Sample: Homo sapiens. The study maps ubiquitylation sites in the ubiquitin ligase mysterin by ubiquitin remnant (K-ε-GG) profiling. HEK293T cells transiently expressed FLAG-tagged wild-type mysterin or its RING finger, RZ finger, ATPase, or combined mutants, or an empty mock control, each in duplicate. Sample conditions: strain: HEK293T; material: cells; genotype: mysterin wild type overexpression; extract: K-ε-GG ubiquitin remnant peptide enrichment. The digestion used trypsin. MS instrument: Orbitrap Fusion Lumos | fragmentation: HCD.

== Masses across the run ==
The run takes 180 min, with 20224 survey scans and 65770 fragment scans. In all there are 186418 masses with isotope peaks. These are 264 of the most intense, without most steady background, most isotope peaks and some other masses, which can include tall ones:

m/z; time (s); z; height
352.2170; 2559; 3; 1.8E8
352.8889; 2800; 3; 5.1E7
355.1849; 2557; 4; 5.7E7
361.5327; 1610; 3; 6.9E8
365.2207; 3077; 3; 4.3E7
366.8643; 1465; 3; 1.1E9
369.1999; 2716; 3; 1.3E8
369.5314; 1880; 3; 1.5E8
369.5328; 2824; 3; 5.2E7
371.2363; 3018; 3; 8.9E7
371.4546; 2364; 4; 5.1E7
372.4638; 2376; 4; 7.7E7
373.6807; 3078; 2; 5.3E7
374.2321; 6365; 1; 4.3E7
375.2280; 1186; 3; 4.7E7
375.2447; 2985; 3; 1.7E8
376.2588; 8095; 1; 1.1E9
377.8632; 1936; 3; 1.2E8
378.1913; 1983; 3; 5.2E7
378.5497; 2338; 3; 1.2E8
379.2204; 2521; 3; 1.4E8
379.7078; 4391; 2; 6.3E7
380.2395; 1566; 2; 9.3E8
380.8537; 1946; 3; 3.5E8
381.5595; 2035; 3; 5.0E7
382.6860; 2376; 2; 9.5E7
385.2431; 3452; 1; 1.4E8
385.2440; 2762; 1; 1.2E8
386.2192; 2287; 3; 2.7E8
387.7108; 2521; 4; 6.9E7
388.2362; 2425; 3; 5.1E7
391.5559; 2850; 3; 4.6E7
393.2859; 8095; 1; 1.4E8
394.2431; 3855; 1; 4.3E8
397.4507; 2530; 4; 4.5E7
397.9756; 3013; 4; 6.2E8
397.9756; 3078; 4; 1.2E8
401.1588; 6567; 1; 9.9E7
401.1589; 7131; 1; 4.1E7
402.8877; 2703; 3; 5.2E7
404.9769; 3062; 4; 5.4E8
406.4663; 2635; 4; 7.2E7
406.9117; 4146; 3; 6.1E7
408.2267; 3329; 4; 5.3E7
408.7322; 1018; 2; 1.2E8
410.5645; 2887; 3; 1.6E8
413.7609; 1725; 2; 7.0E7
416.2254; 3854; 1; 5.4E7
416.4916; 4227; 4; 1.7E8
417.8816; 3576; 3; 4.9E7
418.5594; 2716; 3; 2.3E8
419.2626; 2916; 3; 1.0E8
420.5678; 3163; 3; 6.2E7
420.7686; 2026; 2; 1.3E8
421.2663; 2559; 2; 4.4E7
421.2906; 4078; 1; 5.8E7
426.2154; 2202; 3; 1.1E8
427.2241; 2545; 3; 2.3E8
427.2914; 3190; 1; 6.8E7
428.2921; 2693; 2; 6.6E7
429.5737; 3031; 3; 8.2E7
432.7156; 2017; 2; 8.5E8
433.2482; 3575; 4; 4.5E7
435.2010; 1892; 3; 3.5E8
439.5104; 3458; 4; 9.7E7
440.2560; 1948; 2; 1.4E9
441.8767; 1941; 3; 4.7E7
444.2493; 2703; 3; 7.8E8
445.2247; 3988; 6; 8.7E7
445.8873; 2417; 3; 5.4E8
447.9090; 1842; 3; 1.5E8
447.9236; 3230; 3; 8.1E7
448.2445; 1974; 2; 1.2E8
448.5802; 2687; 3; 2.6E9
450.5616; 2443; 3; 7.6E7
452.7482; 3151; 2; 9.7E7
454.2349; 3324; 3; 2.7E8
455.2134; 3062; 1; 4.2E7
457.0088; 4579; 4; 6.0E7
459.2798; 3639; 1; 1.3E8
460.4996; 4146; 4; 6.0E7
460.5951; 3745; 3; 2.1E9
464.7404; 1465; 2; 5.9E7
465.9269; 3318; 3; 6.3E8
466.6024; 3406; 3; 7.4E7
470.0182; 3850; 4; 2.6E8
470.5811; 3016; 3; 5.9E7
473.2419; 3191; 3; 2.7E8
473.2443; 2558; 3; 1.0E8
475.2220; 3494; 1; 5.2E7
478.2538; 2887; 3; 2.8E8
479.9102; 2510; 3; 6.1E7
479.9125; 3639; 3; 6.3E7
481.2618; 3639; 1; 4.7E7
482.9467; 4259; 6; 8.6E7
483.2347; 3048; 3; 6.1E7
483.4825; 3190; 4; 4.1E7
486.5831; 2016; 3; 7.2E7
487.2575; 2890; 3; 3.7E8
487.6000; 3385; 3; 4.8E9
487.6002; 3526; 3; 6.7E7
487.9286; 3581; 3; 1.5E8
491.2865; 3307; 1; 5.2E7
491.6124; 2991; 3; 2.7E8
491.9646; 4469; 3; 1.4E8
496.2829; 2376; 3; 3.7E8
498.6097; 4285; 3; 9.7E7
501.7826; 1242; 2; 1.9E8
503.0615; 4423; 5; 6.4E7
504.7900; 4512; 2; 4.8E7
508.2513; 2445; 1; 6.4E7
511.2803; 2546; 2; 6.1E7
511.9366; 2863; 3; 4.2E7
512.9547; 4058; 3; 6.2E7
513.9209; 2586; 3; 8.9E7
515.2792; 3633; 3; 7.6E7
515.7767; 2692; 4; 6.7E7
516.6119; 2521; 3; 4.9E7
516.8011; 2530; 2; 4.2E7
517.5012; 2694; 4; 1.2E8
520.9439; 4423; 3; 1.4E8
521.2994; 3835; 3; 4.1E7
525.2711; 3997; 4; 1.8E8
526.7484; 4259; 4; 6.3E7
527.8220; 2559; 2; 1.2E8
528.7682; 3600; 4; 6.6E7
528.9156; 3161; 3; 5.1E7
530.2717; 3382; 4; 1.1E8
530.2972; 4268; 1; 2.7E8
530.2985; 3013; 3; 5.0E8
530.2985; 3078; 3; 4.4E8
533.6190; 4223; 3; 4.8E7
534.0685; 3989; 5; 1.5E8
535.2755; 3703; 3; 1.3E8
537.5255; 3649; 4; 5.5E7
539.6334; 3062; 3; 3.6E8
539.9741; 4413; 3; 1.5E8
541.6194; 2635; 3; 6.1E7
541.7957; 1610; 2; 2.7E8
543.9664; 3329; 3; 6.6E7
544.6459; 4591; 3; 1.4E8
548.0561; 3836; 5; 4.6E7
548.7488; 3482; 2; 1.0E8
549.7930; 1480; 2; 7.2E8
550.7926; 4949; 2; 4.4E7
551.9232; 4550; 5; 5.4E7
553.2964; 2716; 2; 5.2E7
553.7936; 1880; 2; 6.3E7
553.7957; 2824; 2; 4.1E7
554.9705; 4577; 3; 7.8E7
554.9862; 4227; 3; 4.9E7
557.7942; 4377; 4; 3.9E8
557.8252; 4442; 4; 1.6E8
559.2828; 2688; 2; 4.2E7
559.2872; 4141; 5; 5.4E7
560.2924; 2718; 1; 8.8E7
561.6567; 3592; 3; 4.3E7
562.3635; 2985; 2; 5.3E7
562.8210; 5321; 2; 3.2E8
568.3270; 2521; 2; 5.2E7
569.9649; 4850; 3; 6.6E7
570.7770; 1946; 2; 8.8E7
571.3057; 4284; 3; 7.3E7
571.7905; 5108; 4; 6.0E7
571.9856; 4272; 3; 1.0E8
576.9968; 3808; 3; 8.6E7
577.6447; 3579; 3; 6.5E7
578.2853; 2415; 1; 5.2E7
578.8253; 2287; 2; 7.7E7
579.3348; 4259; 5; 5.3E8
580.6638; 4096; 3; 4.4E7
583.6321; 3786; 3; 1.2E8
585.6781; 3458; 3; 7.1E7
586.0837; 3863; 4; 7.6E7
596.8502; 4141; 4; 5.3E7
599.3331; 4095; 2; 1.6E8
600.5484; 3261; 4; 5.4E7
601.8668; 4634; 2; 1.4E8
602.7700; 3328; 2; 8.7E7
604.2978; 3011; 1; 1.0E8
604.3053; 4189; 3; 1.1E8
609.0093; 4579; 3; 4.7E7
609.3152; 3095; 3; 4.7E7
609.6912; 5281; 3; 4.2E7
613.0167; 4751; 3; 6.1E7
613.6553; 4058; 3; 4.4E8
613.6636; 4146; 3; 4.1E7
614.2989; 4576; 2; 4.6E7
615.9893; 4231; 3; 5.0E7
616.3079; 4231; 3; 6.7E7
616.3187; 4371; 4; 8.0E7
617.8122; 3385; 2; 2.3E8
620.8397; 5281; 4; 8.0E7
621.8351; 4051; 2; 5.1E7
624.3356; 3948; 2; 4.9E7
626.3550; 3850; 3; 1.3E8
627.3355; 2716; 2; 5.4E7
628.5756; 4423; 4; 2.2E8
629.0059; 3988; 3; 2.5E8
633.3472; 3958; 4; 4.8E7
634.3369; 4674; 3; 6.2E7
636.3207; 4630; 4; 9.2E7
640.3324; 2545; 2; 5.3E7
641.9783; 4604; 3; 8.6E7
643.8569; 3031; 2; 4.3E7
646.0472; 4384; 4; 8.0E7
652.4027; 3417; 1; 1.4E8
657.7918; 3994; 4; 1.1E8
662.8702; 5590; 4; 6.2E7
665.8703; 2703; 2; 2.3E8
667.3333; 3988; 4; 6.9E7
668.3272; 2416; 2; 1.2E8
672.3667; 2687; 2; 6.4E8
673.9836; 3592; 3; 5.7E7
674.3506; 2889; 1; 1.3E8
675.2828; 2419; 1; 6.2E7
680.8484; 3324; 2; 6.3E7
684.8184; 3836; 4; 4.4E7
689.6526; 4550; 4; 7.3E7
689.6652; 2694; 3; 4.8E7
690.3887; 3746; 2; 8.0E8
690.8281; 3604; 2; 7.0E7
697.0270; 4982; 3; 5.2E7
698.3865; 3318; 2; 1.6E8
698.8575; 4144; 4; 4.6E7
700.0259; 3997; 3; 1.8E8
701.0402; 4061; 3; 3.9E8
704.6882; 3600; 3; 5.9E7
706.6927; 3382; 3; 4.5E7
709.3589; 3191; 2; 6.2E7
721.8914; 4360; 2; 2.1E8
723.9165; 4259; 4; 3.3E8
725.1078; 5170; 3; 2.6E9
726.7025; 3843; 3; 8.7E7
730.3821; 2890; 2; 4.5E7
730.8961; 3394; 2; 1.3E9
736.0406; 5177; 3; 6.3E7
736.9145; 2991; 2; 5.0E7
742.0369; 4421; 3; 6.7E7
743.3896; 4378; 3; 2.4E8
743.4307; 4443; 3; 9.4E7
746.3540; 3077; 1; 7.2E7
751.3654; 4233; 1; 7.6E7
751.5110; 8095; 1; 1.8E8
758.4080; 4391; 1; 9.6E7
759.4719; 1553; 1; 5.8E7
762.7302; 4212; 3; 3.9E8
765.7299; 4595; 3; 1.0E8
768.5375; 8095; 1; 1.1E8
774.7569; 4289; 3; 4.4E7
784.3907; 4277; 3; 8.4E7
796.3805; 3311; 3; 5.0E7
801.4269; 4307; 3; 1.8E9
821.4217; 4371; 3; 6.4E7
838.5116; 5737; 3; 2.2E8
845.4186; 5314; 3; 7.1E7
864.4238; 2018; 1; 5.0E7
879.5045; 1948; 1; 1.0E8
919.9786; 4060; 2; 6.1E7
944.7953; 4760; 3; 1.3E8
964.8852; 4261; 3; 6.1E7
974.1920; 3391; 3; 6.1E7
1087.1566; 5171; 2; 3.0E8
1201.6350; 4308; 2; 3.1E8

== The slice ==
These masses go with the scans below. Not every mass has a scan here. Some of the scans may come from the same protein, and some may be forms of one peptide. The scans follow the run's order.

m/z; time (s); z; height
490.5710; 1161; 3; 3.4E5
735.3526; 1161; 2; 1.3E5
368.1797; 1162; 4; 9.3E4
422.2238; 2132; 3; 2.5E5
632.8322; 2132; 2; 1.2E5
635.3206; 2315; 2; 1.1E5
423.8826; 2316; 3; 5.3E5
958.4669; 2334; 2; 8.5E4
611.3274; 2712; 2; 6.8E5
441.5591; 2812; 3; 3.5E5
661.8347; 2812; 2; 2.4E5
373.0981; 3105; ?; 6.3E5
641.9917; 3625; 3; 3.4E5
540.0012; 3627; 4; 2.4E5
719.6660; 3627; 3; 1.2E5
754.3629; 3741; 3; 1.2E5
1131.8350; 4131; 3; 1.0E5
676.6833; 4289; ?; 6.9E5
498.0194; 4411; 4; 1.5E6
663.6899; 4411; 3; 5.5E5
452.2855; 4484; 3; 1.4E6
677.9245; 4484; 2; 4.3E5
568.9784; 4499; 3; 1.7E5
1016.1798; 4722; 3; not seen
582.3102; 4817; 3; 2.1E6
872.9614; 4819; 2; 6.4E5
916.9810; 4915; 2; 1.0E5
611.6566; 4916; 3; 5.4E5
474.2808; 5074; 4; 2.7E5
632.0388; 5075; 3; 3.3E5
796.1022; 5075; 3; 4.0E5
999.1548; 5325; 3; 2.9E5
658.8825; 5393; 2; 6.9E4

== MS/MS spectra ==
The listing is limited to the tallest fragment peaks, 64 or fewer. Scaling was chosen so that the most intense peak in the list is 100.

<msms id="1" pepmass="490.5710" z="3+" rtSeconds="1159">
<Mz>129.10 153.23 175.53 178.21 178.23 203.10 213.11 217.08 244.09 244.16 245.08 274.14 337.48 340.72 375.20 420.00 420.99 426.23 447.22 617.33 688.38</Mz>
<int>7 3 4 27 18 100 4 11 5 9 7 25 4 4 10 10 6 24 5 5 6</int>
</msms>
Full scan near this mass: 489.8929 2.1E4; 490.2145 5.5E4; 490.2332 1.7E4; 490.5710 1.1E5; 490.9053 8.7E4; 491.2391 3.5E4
Ranking:
#1 KHEEEEAK(+114.04)AER (0.85)
Protein: Proteasome subunit alpha type-4 (PSMA4, P25789)
Fragment ions: 375.20 [y3] | 617.33 [y4] | 688.38 [y5]

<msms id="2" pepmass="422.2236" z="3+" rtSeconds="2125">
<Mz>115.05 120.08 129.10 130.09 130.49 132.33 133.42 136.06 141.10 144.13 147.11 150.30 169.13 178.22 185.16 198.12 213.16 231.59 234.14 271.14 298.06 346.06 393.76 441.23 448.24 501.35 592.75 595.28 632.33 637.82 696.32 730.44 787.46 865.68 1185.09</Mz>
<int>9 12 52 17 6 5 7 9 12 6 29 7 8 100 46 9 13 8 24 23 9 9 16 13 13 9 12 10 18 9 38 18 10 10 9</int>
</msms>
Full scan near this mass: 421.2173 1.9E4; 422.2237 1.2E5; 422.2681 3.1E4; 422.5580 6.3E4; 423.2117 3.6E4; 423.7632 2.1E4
Ranking:
#1 VLNK(+114.04)TM(+15.99)DVSK (0.99)
Protein: Proteasome subunit alpha type-4 (PSMA4, P25789)
Fragment ions: 129.10 [y1-18] | 130.09 [y1-17] | 147.11 [y1] | 185.16 [a2] | 213.16 [b2] | 234.14 [y2] | 448.24 [y4] | 595.28 [y5] | 632.33 [y6-64] | 696.32 [y6]

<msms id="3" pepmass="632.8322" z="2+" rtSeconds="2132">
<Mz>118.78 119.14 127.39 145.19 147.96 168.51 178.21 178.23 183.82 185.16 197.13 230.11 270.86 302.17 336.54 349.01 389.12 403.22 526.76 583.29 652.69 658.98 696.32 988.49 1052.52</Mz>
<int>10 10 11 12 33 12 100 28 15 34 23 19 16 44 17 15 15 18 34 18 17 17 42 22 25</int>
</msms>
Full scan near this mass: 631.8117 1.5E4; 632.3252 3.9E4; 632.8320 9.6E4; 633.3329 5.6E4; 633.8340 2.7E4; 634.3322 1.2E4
Ranking:
#1 VLNK(+114.04)TM(+15.99)DVSK (0.85)
Protein: Proteasome subunit alpha type-4 (PSMA4, P25789)
Fragment ions: 185.16 [a2] | 526.76 [y8(2+)] | 583.29 [y9(2+)] | 696.32 [y6] | 1052.52 [y8]

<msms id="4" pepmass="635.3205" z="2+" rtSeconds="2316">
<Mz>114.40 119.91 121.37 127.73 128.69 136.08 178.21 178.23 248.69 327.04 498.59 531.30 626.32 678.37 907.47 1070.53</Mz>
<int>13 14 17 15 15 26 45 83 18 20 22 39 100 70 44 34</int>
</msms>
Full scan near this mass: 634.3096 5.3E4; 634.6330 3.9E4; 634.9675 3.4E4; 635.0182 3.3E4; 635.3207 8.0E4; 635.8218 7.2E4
Ranking:
#1 QAYTQFGGK(+114.04)R (0.90)
Protein: Proteasome subunit alpha type-4 (PSMA4, P25789)
Fragment ions: 136.08 [immonium Y] | 531.30 [y4] | 626.32 [parent-18(2+)] | 678.37 [y5] | 907.47 [y7] | 1070.53 [y8]

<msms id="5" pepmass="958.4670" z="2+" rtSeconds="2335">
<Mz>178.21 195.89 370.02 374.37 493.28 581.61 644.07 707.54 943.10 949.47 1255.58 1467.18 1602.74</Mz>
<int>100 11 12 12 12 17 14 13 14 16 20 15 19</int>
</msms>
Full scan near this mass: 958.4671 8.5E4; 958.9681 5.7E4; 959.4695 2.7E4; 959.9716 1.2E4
Ranking:
#1 AK(+114.04)YLATSQPRPDSSGSH (0.60)
Protein: Protein tweety homolog 3 (TTYH3, Q9C0H2), if the peptide is right
Fragment ions: 949.47 [parent-18(2+)] | 1255.58 [y12] | 1602.74 [y15]

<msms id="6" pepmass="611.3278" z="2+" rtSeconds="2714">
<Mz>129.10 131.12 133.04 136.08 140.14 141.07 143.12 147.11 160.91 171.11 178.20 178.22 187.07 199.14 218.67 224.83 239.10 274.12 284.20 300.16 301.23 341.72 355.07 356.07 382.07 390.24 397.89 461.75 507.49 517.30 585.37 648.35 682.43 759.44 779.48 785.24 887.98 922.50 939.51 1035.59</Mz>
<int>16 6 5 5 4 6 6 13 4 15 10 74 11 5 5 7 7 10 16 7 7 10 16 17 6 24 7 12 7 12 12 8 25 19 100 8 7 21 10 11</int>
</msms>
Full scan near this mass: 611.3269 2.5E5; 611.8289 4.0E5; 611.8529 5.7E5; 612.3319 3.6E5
Ranking:
#1 GELYK(+114.04)ELQK (0.99)
Protein: Aurora kinase B (AURKB, Q96GD4) (or a close relative)
Fragment ions: 129.10 [y1-18] | 136.08 [immonium Y] | 147.11 [y1] | 187.07 [b2] | 300.16 [b3] | 461.75 [y6(2+)] | 517.30 [y4] | 759.44 [y5] | 922.50 [y6] | 1035.59 [y7]

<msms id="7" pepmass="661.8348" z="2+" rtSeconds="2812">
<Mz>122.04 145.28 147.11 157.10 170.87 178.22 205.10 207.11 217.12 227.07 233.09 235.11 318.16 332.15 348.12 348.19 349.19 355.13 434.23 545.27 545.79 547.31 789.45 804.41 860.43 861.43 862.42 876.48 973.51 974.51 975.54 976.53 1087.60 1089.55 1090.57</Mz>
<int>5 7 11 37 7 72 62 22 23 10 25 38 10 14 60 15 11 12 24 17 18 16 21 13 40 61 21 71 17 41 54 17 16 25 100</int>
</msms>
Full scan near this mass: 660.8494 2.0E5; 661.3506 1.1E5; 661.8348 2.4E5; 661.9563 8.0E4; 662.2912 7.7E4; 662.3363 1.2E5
Ranking:
#1 TMDVSK(+114.04)LSAEK (0.99)
Protein: Proteasome subunit alpha type-4 (PSMA4, P25789)
Fragment ions: 147.11 [y1] | 205.10 [a2] | 233.09 [b2] | 348.12 [b3] | 434.23 [y4] | 545.79 [y9(2+)] | 547.31 [y5] | 789.45 [y6] | 876.48 [y7] | 975.54 [y8] | 1090.57 [y9]

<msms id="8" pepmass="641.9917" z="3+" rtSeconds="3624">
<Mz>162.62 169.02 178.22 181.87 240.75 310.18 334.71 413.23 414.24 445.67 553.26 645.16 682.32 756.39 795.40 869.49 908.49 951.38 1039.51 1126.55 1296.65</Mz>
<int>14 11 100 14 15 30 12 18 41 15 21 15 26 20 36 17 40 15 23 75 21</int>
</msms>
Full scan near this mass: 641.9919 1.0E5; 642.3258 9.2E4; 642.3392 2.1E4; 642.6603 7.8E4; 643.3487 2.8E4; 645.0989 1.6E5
Ranking:
#1 IGNNSAAAVSMLK(+114.04)QDYK (0.90)
Protein: Proteasome subunit alpha type-4 (PSMA4, P25789)
Fragment ions: 310.18 [y2] | 553.26 [y4] | 682.32 [b8-17] | 795.40 [y5] | 908.49 [y6] | 1039.51 [y7] | 1126.55 [y8] | 1296.65 [y10]

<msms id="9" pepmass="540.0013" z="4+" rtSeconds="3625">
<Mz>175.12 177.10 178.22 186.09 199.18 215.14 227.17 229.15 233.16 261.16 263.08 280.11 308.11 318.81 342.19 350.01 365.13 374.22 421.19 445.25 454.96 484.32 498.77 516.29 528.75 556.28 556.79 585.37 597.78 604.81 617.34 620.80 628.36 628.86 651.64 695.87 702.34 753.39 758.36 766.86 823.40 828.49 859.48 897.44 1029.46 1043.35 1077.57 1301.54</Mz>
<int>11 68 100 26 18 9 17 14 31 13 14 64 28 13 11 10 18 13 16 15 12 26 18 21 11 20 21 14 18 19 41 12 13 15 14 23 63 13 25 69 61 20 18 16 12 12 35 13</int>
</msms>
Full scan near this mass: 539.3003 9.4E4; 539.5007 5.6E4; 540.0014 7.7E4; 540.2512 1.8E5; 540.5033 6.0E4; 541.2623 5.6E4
Ranking:
#1 GFC(+57.02)FLEYEDHK(+114.04)TAAQAR (0.99)
Protein: Heterogeneous nuclear ribonucleoprotein Q (SYNCRIP, O60506)
Fragment ions: 175.12 [y1] | 177.10 [a2] | 233.16 [internal FL-28] | 261.16 [internal FL] | 280.11 [internal FC(+57.02)-28] | 308.11 [internal FC(+57.02)] | 365.13 [b3] | 374.22 [y3] | 421.19 [internal C(+57.02)FL] | 445.25 [y4] | 498.77 [y8(2+)] | 516.29 [y5] | 556.28 [y9(2+)] | 556.79 [y9(2+) 13C] | 617.34 [y6] | 620.80 [y10(2+)] | 651.64 [y15(3+)] | 702.34 [y11(2+)] | 758.36 [y12-17(2+)] | 766.86 [y12(2+)] | 823.40 [y13(2+)] | 859.48 [y7]

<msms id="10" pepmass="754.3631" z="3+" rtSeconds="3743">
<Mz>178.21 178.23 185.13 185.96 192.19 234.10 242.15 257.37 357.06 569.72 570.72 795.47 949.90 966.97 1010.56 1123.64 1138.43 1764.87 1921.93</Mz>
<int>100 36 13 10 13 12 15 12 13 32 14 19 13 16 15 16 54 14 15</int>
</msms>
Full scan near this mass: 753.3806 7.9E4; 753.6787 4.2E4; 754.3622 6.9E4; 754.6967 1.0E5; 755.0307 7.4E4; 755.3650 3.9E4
Ranking:
#1 ALGSPTK(+114.04)QLLPC(+57.02)EMAC(+57.02)NEK (0.60)
Protein: N-acetylneuraminate-9-phosphate synthase (NANS, Q9NR45), if the peptide is right
Fragment ions: 185.13 [b2] | 242.15 [b3] | 569.72 [y9(2+)] | 795.47 [internal PTK(+114.04)QLL] | 1010.56 [b9] | 1123.64 [b10] | 1138.43 [y9]

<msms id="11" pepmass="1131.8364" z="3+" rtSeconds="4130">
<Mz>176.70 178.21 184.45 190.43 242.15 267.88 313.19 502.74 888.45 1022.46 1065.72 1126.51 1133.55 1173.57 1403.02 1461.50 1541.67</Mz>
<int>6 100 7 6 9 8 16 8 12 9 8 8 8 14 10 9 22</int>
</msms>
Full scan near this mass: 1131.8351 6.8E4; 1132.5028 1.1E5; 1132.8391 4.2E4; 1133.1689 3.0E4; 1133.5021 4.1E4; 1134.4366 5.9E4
Ranking:
#1 QLAPGMVQQMQSVC(+57.02)SDC(+57.02)NGEGEVINEK(+114.04)DR (0.60)
Protein: DnaJ homolog subfamily A member 2 (DNAJA2, O60884), if the peptide is right
Fragment ions: 242.15 [b2] | 313.19 [b3] | 888.45 [y6] | 1173.57 [y9] | 1541.67 [b14-17]

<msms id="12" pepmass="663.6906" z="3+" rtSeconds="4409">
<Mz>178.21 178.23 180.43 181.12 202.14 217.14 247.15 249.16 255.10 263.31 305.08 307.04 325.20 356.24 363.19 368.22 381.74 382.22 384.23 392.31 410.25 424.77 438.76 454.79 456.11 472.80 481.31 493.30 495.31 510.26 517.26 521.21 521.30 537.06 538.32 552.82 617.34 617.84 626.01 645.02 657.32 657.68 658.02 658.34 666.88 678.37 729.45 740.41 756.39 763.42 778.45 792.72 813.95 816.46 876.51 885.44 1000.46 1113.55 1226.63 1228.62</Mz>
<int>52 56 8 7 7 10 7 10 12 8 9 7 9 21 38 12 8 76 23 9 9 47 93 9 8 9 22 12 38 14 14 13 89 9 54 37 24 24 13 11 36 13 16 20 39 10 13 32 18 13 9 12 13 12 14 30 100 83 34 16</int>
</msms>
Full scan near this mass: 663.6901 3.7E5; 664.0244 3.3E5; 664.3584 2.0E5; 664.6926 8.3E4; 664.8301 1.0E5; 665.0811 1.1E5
Ranking:
#1 RNIHK(+114.04)LLDEVFFSEK (0.99)
Protein: Proteasome subunit alpha type-4 (PSMA4, P25789)
Fragment ions: 356.24 [a3] | 363.19 [y3] | 382.22 [b5(2+)] | 384.23 [b3] | 438.76 [b6(2+)] | 493.30 [a4] | 495.31 [b7(2+)] | 510.26 [y4] | 521.30 [b4] | 552.82 [b8(2+)] | 617.34 [b9(2+)] | 617.84 [b9(2+) 13C] | 657.32 [y5] | 657.68 [parent-18(3+)] | 658.02 [parent-17(3+)] | 666.88 [b10(2+)] | 740.41 [b11(2+)] | 756.39 [y6] | 763.42 [b5] | 813.95 [b12(2+)] | 876.51 [b6] | 885.44 [y7] | 1000.46 [y8] | 1113.55 [y9] | 1226.63 [y10]

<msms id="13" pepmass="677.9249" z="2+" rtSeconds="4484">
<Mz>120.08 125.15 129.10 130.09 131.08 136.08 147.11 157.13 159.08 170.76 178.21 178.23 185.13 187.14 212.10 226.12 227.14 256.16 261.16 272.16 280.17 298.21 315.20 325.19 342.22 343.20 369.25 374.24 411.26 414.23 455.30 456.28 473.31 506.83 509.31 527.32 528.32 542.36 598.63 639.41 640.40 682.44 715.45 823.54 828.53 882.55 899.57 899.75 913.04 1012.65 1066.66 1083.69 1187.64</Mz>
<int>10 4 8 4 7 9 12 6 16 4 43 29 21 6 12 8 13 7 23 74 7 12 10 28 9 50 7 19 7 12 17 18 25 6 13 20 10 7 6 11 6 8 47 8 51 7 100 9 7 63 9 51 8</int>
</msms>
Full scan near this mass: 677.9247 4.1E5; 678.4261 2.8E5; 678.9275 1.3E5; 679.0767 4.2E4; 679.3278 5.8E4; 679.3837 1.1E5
Ranking:
#1 SALALAIK(+114.04)VLNK (0.99)
Protein: Proteasome subunit alpha type-4 (PSMA4, P25789)
Fragment ions: 129.10 [y1-18] | 130.09 [y1-17] | 131.08 [a2] | 147.11 [y1] | 157.13 [internal AL-28] | 159.08 [b2] | 185.13 [internal AL] | 256.16 [internal ALA] | 261.16 [y2] | 272.16 [b3] | 298.21 [internal LAL] | 315.20 [a4] | 325.19 [b4-18] | 342.22 [internal K(+114.04)V] | 343.20 [b4] | 369.25 [internal ALAL] | 374.24 [y3] | 455.30 [y4-18] | 456.28 [b5] | 473.31 [y4] | 506.83 [y8(2+)] | 509.31 [b6-18] | 527.32 [b6] | 640.40 [b7] | 715.45 [y5] | 828.53 [y6] | 882.55 [b8] | 899.57 [y7] | 1012.65 [y8] | 1066.66 [y9-17] | 1083.69 [y9]

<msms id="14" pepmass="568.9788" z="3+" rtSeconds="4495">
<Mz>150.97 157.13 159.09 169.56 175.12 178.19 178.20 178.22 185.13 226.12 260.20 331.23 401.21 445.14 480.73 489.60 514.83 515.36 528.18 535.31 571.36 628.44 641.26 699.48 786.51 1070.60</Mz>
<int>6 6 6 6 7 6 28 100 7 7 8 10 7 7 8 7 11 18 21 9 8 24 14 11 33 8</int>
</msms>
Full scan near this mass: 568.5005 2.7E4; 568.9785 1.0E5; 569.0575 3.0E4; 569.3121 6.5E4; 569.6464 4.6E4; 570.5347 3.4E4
Ranking:
#1 EGEM(+15.99)TLK(+114.04)SALALAIK (0.99)
Protein: Proteasome subunit alpha type-4 (PSMA4, P25789)
Fragment ions: 260.20 [y2] | 331.23 [y3] | 401.21 [internal K(+114.04)SA] | 445.14 [b4-18] | 514.83 [y9(2+)] | 515.36 [y5] | 571.36 [y10(2+)] | 628.44 [y6] | 699.48 [y7] | 786.51 [y8]

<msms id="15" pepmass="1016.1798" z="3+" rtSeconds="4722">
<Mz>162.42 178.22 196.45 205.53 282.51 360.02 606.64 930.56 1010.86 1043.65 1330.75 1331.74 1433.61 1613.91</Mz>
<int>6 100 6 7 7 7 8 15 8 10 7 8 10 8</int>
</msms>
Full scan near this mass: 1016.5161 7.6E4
Ranking:
#1 YGGPPPDSVYSGQQPSVGTEIFVGK(+114.04)IPR (0.60)
Protein: Heterogeneous nuclear ribonucleoprotein Q (SYNCRIP, O60506), if the peptide is right
Fragment ions: 930.56 [y7] | 1043.65 [y8] | 1330.75 [y11] | 1613.91 [y14]

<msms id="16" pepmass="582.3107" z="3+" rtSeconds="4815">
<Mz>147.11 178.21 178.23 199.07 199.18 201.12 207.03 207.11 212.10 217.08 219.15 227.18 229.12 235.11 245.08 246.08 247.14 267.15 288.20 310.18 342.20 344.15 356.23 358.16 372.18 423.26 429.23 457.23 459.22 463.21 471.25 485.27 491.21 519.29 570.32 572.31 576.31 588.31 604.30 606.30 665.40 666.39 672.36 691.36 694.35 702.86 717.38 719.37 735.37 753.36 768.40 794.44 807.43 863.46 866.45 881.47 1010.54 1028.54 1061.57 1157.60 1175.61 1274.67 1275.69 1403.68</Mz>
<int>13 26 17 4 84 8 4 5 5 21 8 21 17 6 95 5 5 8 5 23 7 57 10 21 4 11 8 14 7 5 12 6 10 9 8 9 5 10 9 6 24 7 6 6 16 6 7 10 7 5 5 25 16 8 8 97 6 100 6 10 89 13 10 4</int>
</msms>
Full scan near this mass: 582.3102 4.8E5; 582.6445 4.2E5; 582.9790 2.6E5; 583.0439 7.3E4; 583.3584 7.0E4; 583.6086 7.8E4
Ranking:
#1 LLDEVFFSEK(+114.04)IYK (0.99)
Protein: Proteasome subunit alpha type-4 (PSMA4, P25789)
Fragment ions: 147.11 [y1] | 199.07 [internal SE-18] | 199.18 [a2] | 201.12 [internal LD-28] | 207.11 [internal FS-28] | 217.08 [internal SE] | 227.18 [b2] | 229.12 [internal LD] | 235.11 [internal FS] | 245.08 [internal DE] | 310.18 [y2] | 342.20 [b3] | 344.15 [internal DEV] | 356.23 [internal K(+114.04)I] | 358.16 [internal LDE] | 372.18 [internal EK(+114.04)] | 423.26 [y3] | 457.23 [internal LDEV] | 459.22 [internal SEK(+114.04)] | 471.25 [b4] | 485.27 [internal EK(+114.04)I] | 491.21 [internal DEVF] | 519.29 [internal K(+114.04)IY] | 572.31 [internal SEK(+114.04)I] | 576.31 [parent-18(3+)] | 588.31 [y8(2+)] | 665.40 [y4] | 717.38 [b6] | 794.44 [y5] | 863.46 [y6-18] | 881.47 [y6] | 1010.54 [y7-18] | 1028.54 [y7] | 1157.60 [y8-18] | 1175.61 [y8] | 1274.67 [y9]

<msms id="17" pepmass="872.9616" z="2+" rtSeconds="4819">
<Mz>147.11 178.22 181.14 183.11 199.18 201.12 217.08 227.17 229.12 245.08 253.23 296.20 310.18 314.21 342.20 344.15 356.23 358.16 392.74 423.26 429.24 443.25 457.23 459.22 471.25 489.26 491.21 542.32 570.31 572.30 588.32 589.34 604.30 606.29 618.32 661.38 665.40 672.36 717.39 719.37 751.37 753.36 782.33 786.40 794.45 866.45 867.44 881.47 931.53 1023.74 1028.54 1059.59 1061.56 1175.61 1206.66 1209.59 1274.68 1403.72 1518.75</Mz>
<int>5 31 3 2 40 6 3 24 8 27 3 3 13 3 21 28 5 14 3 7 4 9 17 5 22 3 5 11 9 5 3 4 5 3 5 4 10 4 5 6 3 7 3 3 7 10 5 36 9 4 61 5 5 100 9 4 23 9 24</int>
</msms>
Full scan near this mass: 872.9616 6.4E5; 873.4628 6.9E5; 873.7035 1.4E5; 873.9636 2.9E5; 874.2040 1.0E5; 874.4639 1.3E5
Same neutral mass as scan 16, in a different charge state and at about the same time. Recurring here: that scan's y3, y4, y5, y6, y7, y8, y8(2+) and y9.
Ranking:
#1 LLDEVFFSEK(+114.04)IYK (0.99)
Protein: Proteasome subunit alpha type-4 (PSMA4, P25789)
Fragment ions: 147.11 [y1] | 199.18 [a2] | 201.12 [internal LD-28] | 217.08 [internal SE] | 227.17 [b2] | 229.12 [internal LD] | 245.08 [internal DE] | 310.18 [y2] | 314.21 [a3] | 342.20 [b3] | 344.15 [internal DEV] | 356.23 [internal K(+114.04)I] | 358.16 [internal LDE] | 423.26 [y3] | 443.25 [a4] | 457.23 [internal LDEV] | 459.22 [internal SEK(+114.04)] | 471.25 [b4] | 491.21 [internal DEVF] | 542.32 [a5] | 570.31 [b5] | 572.30 [internal SEK(+114.04)I] | 588.32 [y8(2+)] | 606.29 [internal FSEK(+114.04)] | 665.40 [y4] | 717.39 [b6] | 751.37 [y11-17(2+)] | 794.45 [y5] | 881.47 [y6] | 1028.54 [y7] | 1175.61 [y8] | 1274.68 [y9] | 1403.72 [y10] | 1518.75 [y11]

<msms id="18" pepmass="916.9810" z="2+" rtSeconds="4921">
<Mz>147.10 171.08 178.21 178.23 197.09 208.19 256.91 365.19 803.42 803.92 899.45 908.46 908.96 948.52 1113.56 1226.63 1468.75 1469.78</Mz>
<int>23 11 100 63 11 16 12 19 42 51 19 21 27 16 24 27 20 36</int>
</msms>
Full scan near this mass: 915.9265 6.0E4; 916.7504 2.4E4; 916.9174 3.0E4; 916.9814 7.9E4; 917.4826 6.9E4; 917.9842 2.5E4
Relative to scan 12, this peptide measures about 156.10 Da lighter. Shared peaks include scan 12's y9 and y10. Moved by the same mass: scan 12's b4 to 365.19 (b3 here).
Ranking:
#1 NIHK(+114.04)LLDEVFFSEK (0.90)
Protein: Proteasome subunit alpha type-4 (PSMA4, P25789)
Fragment ions: 365.19 [b3] | 803.42 [y12(2+)] | 803.92 [y12(2+) 13C] | 908.46 [parent-17(2+)] | 908.96 [parent-17(2+) 13C] | 948.52 [b7] | 1113.56 [y9] | 1226.63 [y10] | 1468.75 [y11]

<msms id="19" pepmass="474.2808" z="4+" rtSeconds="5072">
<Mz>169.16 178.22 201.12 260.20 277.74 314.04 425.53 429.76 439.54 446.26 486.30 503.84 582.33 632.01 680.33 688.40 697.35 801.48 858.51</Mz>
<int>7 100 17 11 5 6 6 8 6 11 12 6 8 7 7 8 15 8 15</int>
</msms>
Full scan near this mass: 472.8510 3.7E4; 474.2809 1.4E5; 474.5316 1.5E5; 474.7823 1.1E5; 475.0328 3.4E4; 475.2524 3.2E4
Ranking:
#1 DIKPENLLLGLK(+114.04)GELK (0.90)
Protein: Aurora kinase B (AURKB, Q96GD4)
Fragment ions: 201.12 [a2] | 260.20 [y2] | 429.76 [y7(2+)] | 446.26 [y4] | 486.30 [y8(2+)] | 680.33 [b6-17] | 688.40 [y5] | 697.35 [b6] | 801.48 [y6] | 858.51 [y7]

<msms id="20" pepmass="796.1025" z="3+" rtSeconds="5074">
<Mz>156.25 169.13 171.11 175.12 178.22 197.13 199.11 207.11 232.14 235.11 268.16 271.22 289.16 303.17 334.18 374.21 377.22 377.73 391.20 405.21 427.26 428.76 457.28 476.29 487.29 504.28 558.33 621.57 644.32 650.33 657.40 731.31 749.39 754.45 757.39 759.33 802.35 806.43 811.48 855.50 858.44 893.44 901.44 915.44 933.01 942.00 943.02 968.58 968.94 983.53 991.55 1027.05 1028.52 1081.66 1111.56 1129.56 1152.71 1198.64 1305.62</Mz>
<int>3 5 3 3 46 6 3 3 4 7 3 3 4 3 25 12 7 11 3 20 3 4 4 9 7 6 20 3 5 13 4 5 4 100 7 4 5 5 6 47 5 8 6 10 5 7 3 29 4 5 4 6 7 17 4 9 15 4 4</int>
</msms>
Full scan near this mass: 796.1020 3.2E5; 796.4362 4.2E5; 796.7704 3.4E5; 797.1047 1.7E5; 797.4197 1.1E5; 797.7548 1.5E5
Ranking:
#1 GIYAVGDVC(+57.02)GK(+114.04)ALLTPVAIAAGR (0.99)
Protein: Glutathione reductase, mitochondrial (GSR, P00390)
Fragment ions: 169.13 [internal PV-28] | 171.11 [b2] | 175.12 [y1] | 197.13 [internal PV] | 199.11 [internal TP] | 207.11 [internal YA-28] | 232.14 [y2] | 235.11 [internal YA] | 268.16 [internal PVA] | 303.17 [y3] | 334.18 [b3] | 374.21 [y4] | 377.22 [a4] | 377.73 [y8(2+)] | 391.20 [internal YAVG] | 405.21 [b4] | 476.29 [y10-17(2+)] | 487.29 [y5] | 504.28 [b5] | 558.33 [y6] | 644.32 [b12-18(2+)] | 657.40 [y7] | 754.45 [y8] | 757.39 [b8-18] | 855.50 [y9] | 933.01 [y18-18(2+)] | 942.00 [y18(2+)] | 968.58 [y10] | 991.55 [y19(2+)] | 1027.05 [y20(2+)] | 1081.66 [y11] | 1152.71 [y12] | 1305.62 [b12]

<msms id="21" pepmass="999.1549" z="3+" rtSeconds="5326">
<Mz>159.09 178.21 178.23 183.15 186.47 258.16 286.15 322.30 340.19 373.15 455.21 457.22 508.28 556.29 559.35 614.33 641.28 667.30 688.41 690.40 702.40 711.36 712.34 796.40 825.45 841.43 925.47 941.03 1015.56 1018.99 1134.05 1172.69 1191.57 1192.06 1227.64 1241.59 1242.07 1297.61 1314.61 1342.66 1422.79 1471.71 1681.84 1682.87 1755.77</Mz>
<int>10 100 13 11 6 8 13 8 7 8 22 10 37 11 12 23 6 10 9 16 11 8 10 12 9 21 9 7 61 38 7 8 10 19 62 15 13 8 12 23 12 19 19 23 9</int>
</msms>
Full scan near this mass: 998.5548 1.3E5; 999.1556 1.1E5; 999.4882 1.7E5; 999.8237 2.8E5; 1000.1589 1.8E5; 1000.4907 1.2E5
Ranking:
#1 VWGNVGTVEWADPIEDPDPEVMAK(+114.04)VK (0.85)
#2 VWGNVGTVEWADPIEDPDPEVMAKVK(+114.04) (0.05)
Protein: Heterogeneous nuclear ribonucleoprotein Q (SYNCRIP, O60506)
Fragment ions, taking the likeliest candidate: 159.09 [immonium W] | 258.16 [a2] | 286.15 [b2] | 373.15 [internal WAD] | 455.21 [internal DPIE] | 457.22 [b4] | 508.28 [y8(2+)] | 559.35 [y4] | 614.33 [y10(2+)] | 667.30 [internal PIEDPD] | 690.40 [y5] | 796.40 [b8-17] | 841.43 [y14(2+)] | 1015.56 [y8] | 1018.99 [y17-17(2+)] | 1227.64 [y10] | 1314.61 [b12] | 1342.66 [y11] | 1471.71 [y12] | 1681.84 [y14]

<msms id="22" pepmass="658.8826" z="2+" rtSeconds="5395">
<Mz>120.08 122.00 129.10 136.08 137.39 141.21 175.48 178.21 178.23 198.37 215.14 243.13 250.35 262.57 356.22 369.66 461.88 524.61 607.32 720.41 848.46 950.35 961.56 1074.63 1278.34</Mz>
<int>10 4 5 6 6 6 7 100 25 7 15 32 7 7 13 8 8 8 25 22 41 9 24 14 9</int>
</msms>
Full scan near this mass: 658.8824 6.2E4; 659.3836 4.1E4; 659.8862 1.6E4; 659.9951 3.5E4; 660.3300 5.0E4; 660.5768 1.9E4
Ranking:
#1 ELLIQIFSTPR (0.99)
Protein: Ribosome biogenesis protein BRX1 homolog (BRIX1, Q8TDN6)
Fragment ions: 120.08 [immonium F] | 215.14 [a2] | 243.13 [b2] | 356.22 [b3] | 607.32 [y5] | 720.41 [y6] | 848.46 [y7] | 961.56 [y8] | 1074.63 [y9]

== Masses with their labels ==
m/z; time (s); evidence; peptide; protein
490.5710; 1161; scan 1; KHEEEEAK(+114.04)AER; PSMA4
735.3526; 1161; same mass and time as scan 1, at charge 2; KHEEEEAK(+114.04)AER; PSMA4
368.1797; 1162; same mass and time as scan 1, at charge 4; KHEEEEAK(+114.04)AER; PSMA4
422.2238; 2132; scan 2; VLNK(+114.04)TM(+15.99)DVSK; PSMA4
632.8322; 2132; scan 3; VLNK(+114.04)TM(+15.99)DVSK; PSMA4
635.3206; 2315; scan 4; QAYTQFGGK(+114.04)R; PSMA4
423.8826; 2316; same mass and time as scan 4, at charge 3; QAYTQFGGK(+114.04)R; PSMA4
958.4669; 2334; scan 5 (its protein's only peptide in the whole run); AK(+114.04)YLATSQPRPDSSGSH (uncertain); TTYH3, if the peptide is right (rests on one peptide)
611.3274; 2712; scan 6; GELYK(+114.04)ELQK; AURKB (or a close relative)
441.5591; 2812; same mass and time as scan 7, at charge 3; TMDVSK(+114.04)LSAEK; PSMA4
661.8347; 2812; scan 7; TMDVSK(+114.04)LSAEK; PSMA4
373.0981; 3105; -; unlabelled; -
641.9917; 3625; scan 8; IGNNSAAAVSMLK(+114.04)QDYK; PSMA4
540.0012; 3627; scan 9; GFC(+57.02)FLEYEDHK(+114.04)TAAQAR; SYNCRIP
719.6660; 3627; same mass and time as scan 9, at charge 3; GFC(+57.02)FLEYEDHK(+114.04)TAAQAR; SYNCRIP
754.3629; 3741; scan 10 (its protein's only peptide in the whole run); ALGSPTK(+114.04)QLLPC(+57.02)EMAC(+57.02)NEK (uncertain); NANS, if the peptide is right (rests on one peptide)
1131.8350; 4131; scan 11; QLAPGMVQQMQSVC(+57.02)SDC(+57.02)NGEGEVINEK(+114.04)DR (uncertain); DNAJA2, if the peptide is right
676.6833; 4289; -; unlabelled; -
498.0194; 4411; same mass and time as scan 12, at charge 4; RNIHK(+114.04)LLDEVFFSEK; PSMA4
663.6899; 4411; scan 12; RNIHK(+114.04)LLDEVFFSEK; PSMA4
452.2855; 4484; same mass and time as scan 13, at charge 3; SALALAIK(+114.04)VLNK; PSMA4
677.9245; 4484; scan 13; SALALAIK(+114.04)VLNK; PSMA4
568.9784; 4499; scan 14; EGEM(+15.99)TLK(+114.04)SALALAIK; PSMA4
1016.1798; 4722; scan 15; YGGPPPDSVYSGQQPSVGTEIFVGK(+114.04)IPR (uncertain); SYNCRIP, if the peptide is right
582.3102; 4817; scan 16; LLDEVFFSEK(+114.04)IYK; PSMA4
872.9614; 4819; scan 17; LLDEVFFSEK(+114.04)IYK; PSMA4
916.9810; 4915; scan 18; NIHK(+114.04)LLDEVFFSEK; PSMA4
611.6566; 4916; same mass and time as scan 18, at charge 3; NIHK(+114.04)LLDEVFFSEK; PSMA4
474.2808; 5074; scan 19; DIKPENLLLGLK(+114.04)GELK; AURKB
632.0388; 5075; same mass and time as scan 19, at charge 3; DIKPENLLLGLK(+114.04)GELK; AURKB
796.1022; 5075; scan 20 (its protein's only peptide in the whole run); GIYAVGDVC(+57.02)GK(+114.04)ALLTPVAIAAGR; GSR (rests on one peptide)
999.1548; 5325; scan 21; VWGNVGTVEWADPIEDPDPEVMAK(+114.04)VK (site uncertain); SYNCRIP
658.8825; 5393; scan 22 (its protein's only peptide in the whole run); ELLIQIFSTPR; BRIX1 (rests on one peptide)

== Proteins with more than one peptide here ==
- Scans 1, 2, 3, 4, 7, 8, 12, 13, 14, 16, 17 and 18: 10 peptides of Proteasome subunit alpha type-4 (PSMA4, P25789). These scans cover residues 50-67, 119-128, 164-210 and 239-249 of its 261 residues.
- Scans 6 and 19: 2 peptides of Aurora kinase B (AURKB, Q96GD4). These scans cover residues 160-168 and 200-215 of its 344 residues. 1 of the peptides could also come from a close relative.
- Scans 9 and 21: 2 peptides of Heterogeneous nuclear ribonucleoprotein Q (SYNCRIP, O60506). These scans cover residues 287-303 and 313-338 of its 623 residues. Scan 15 may belong here too.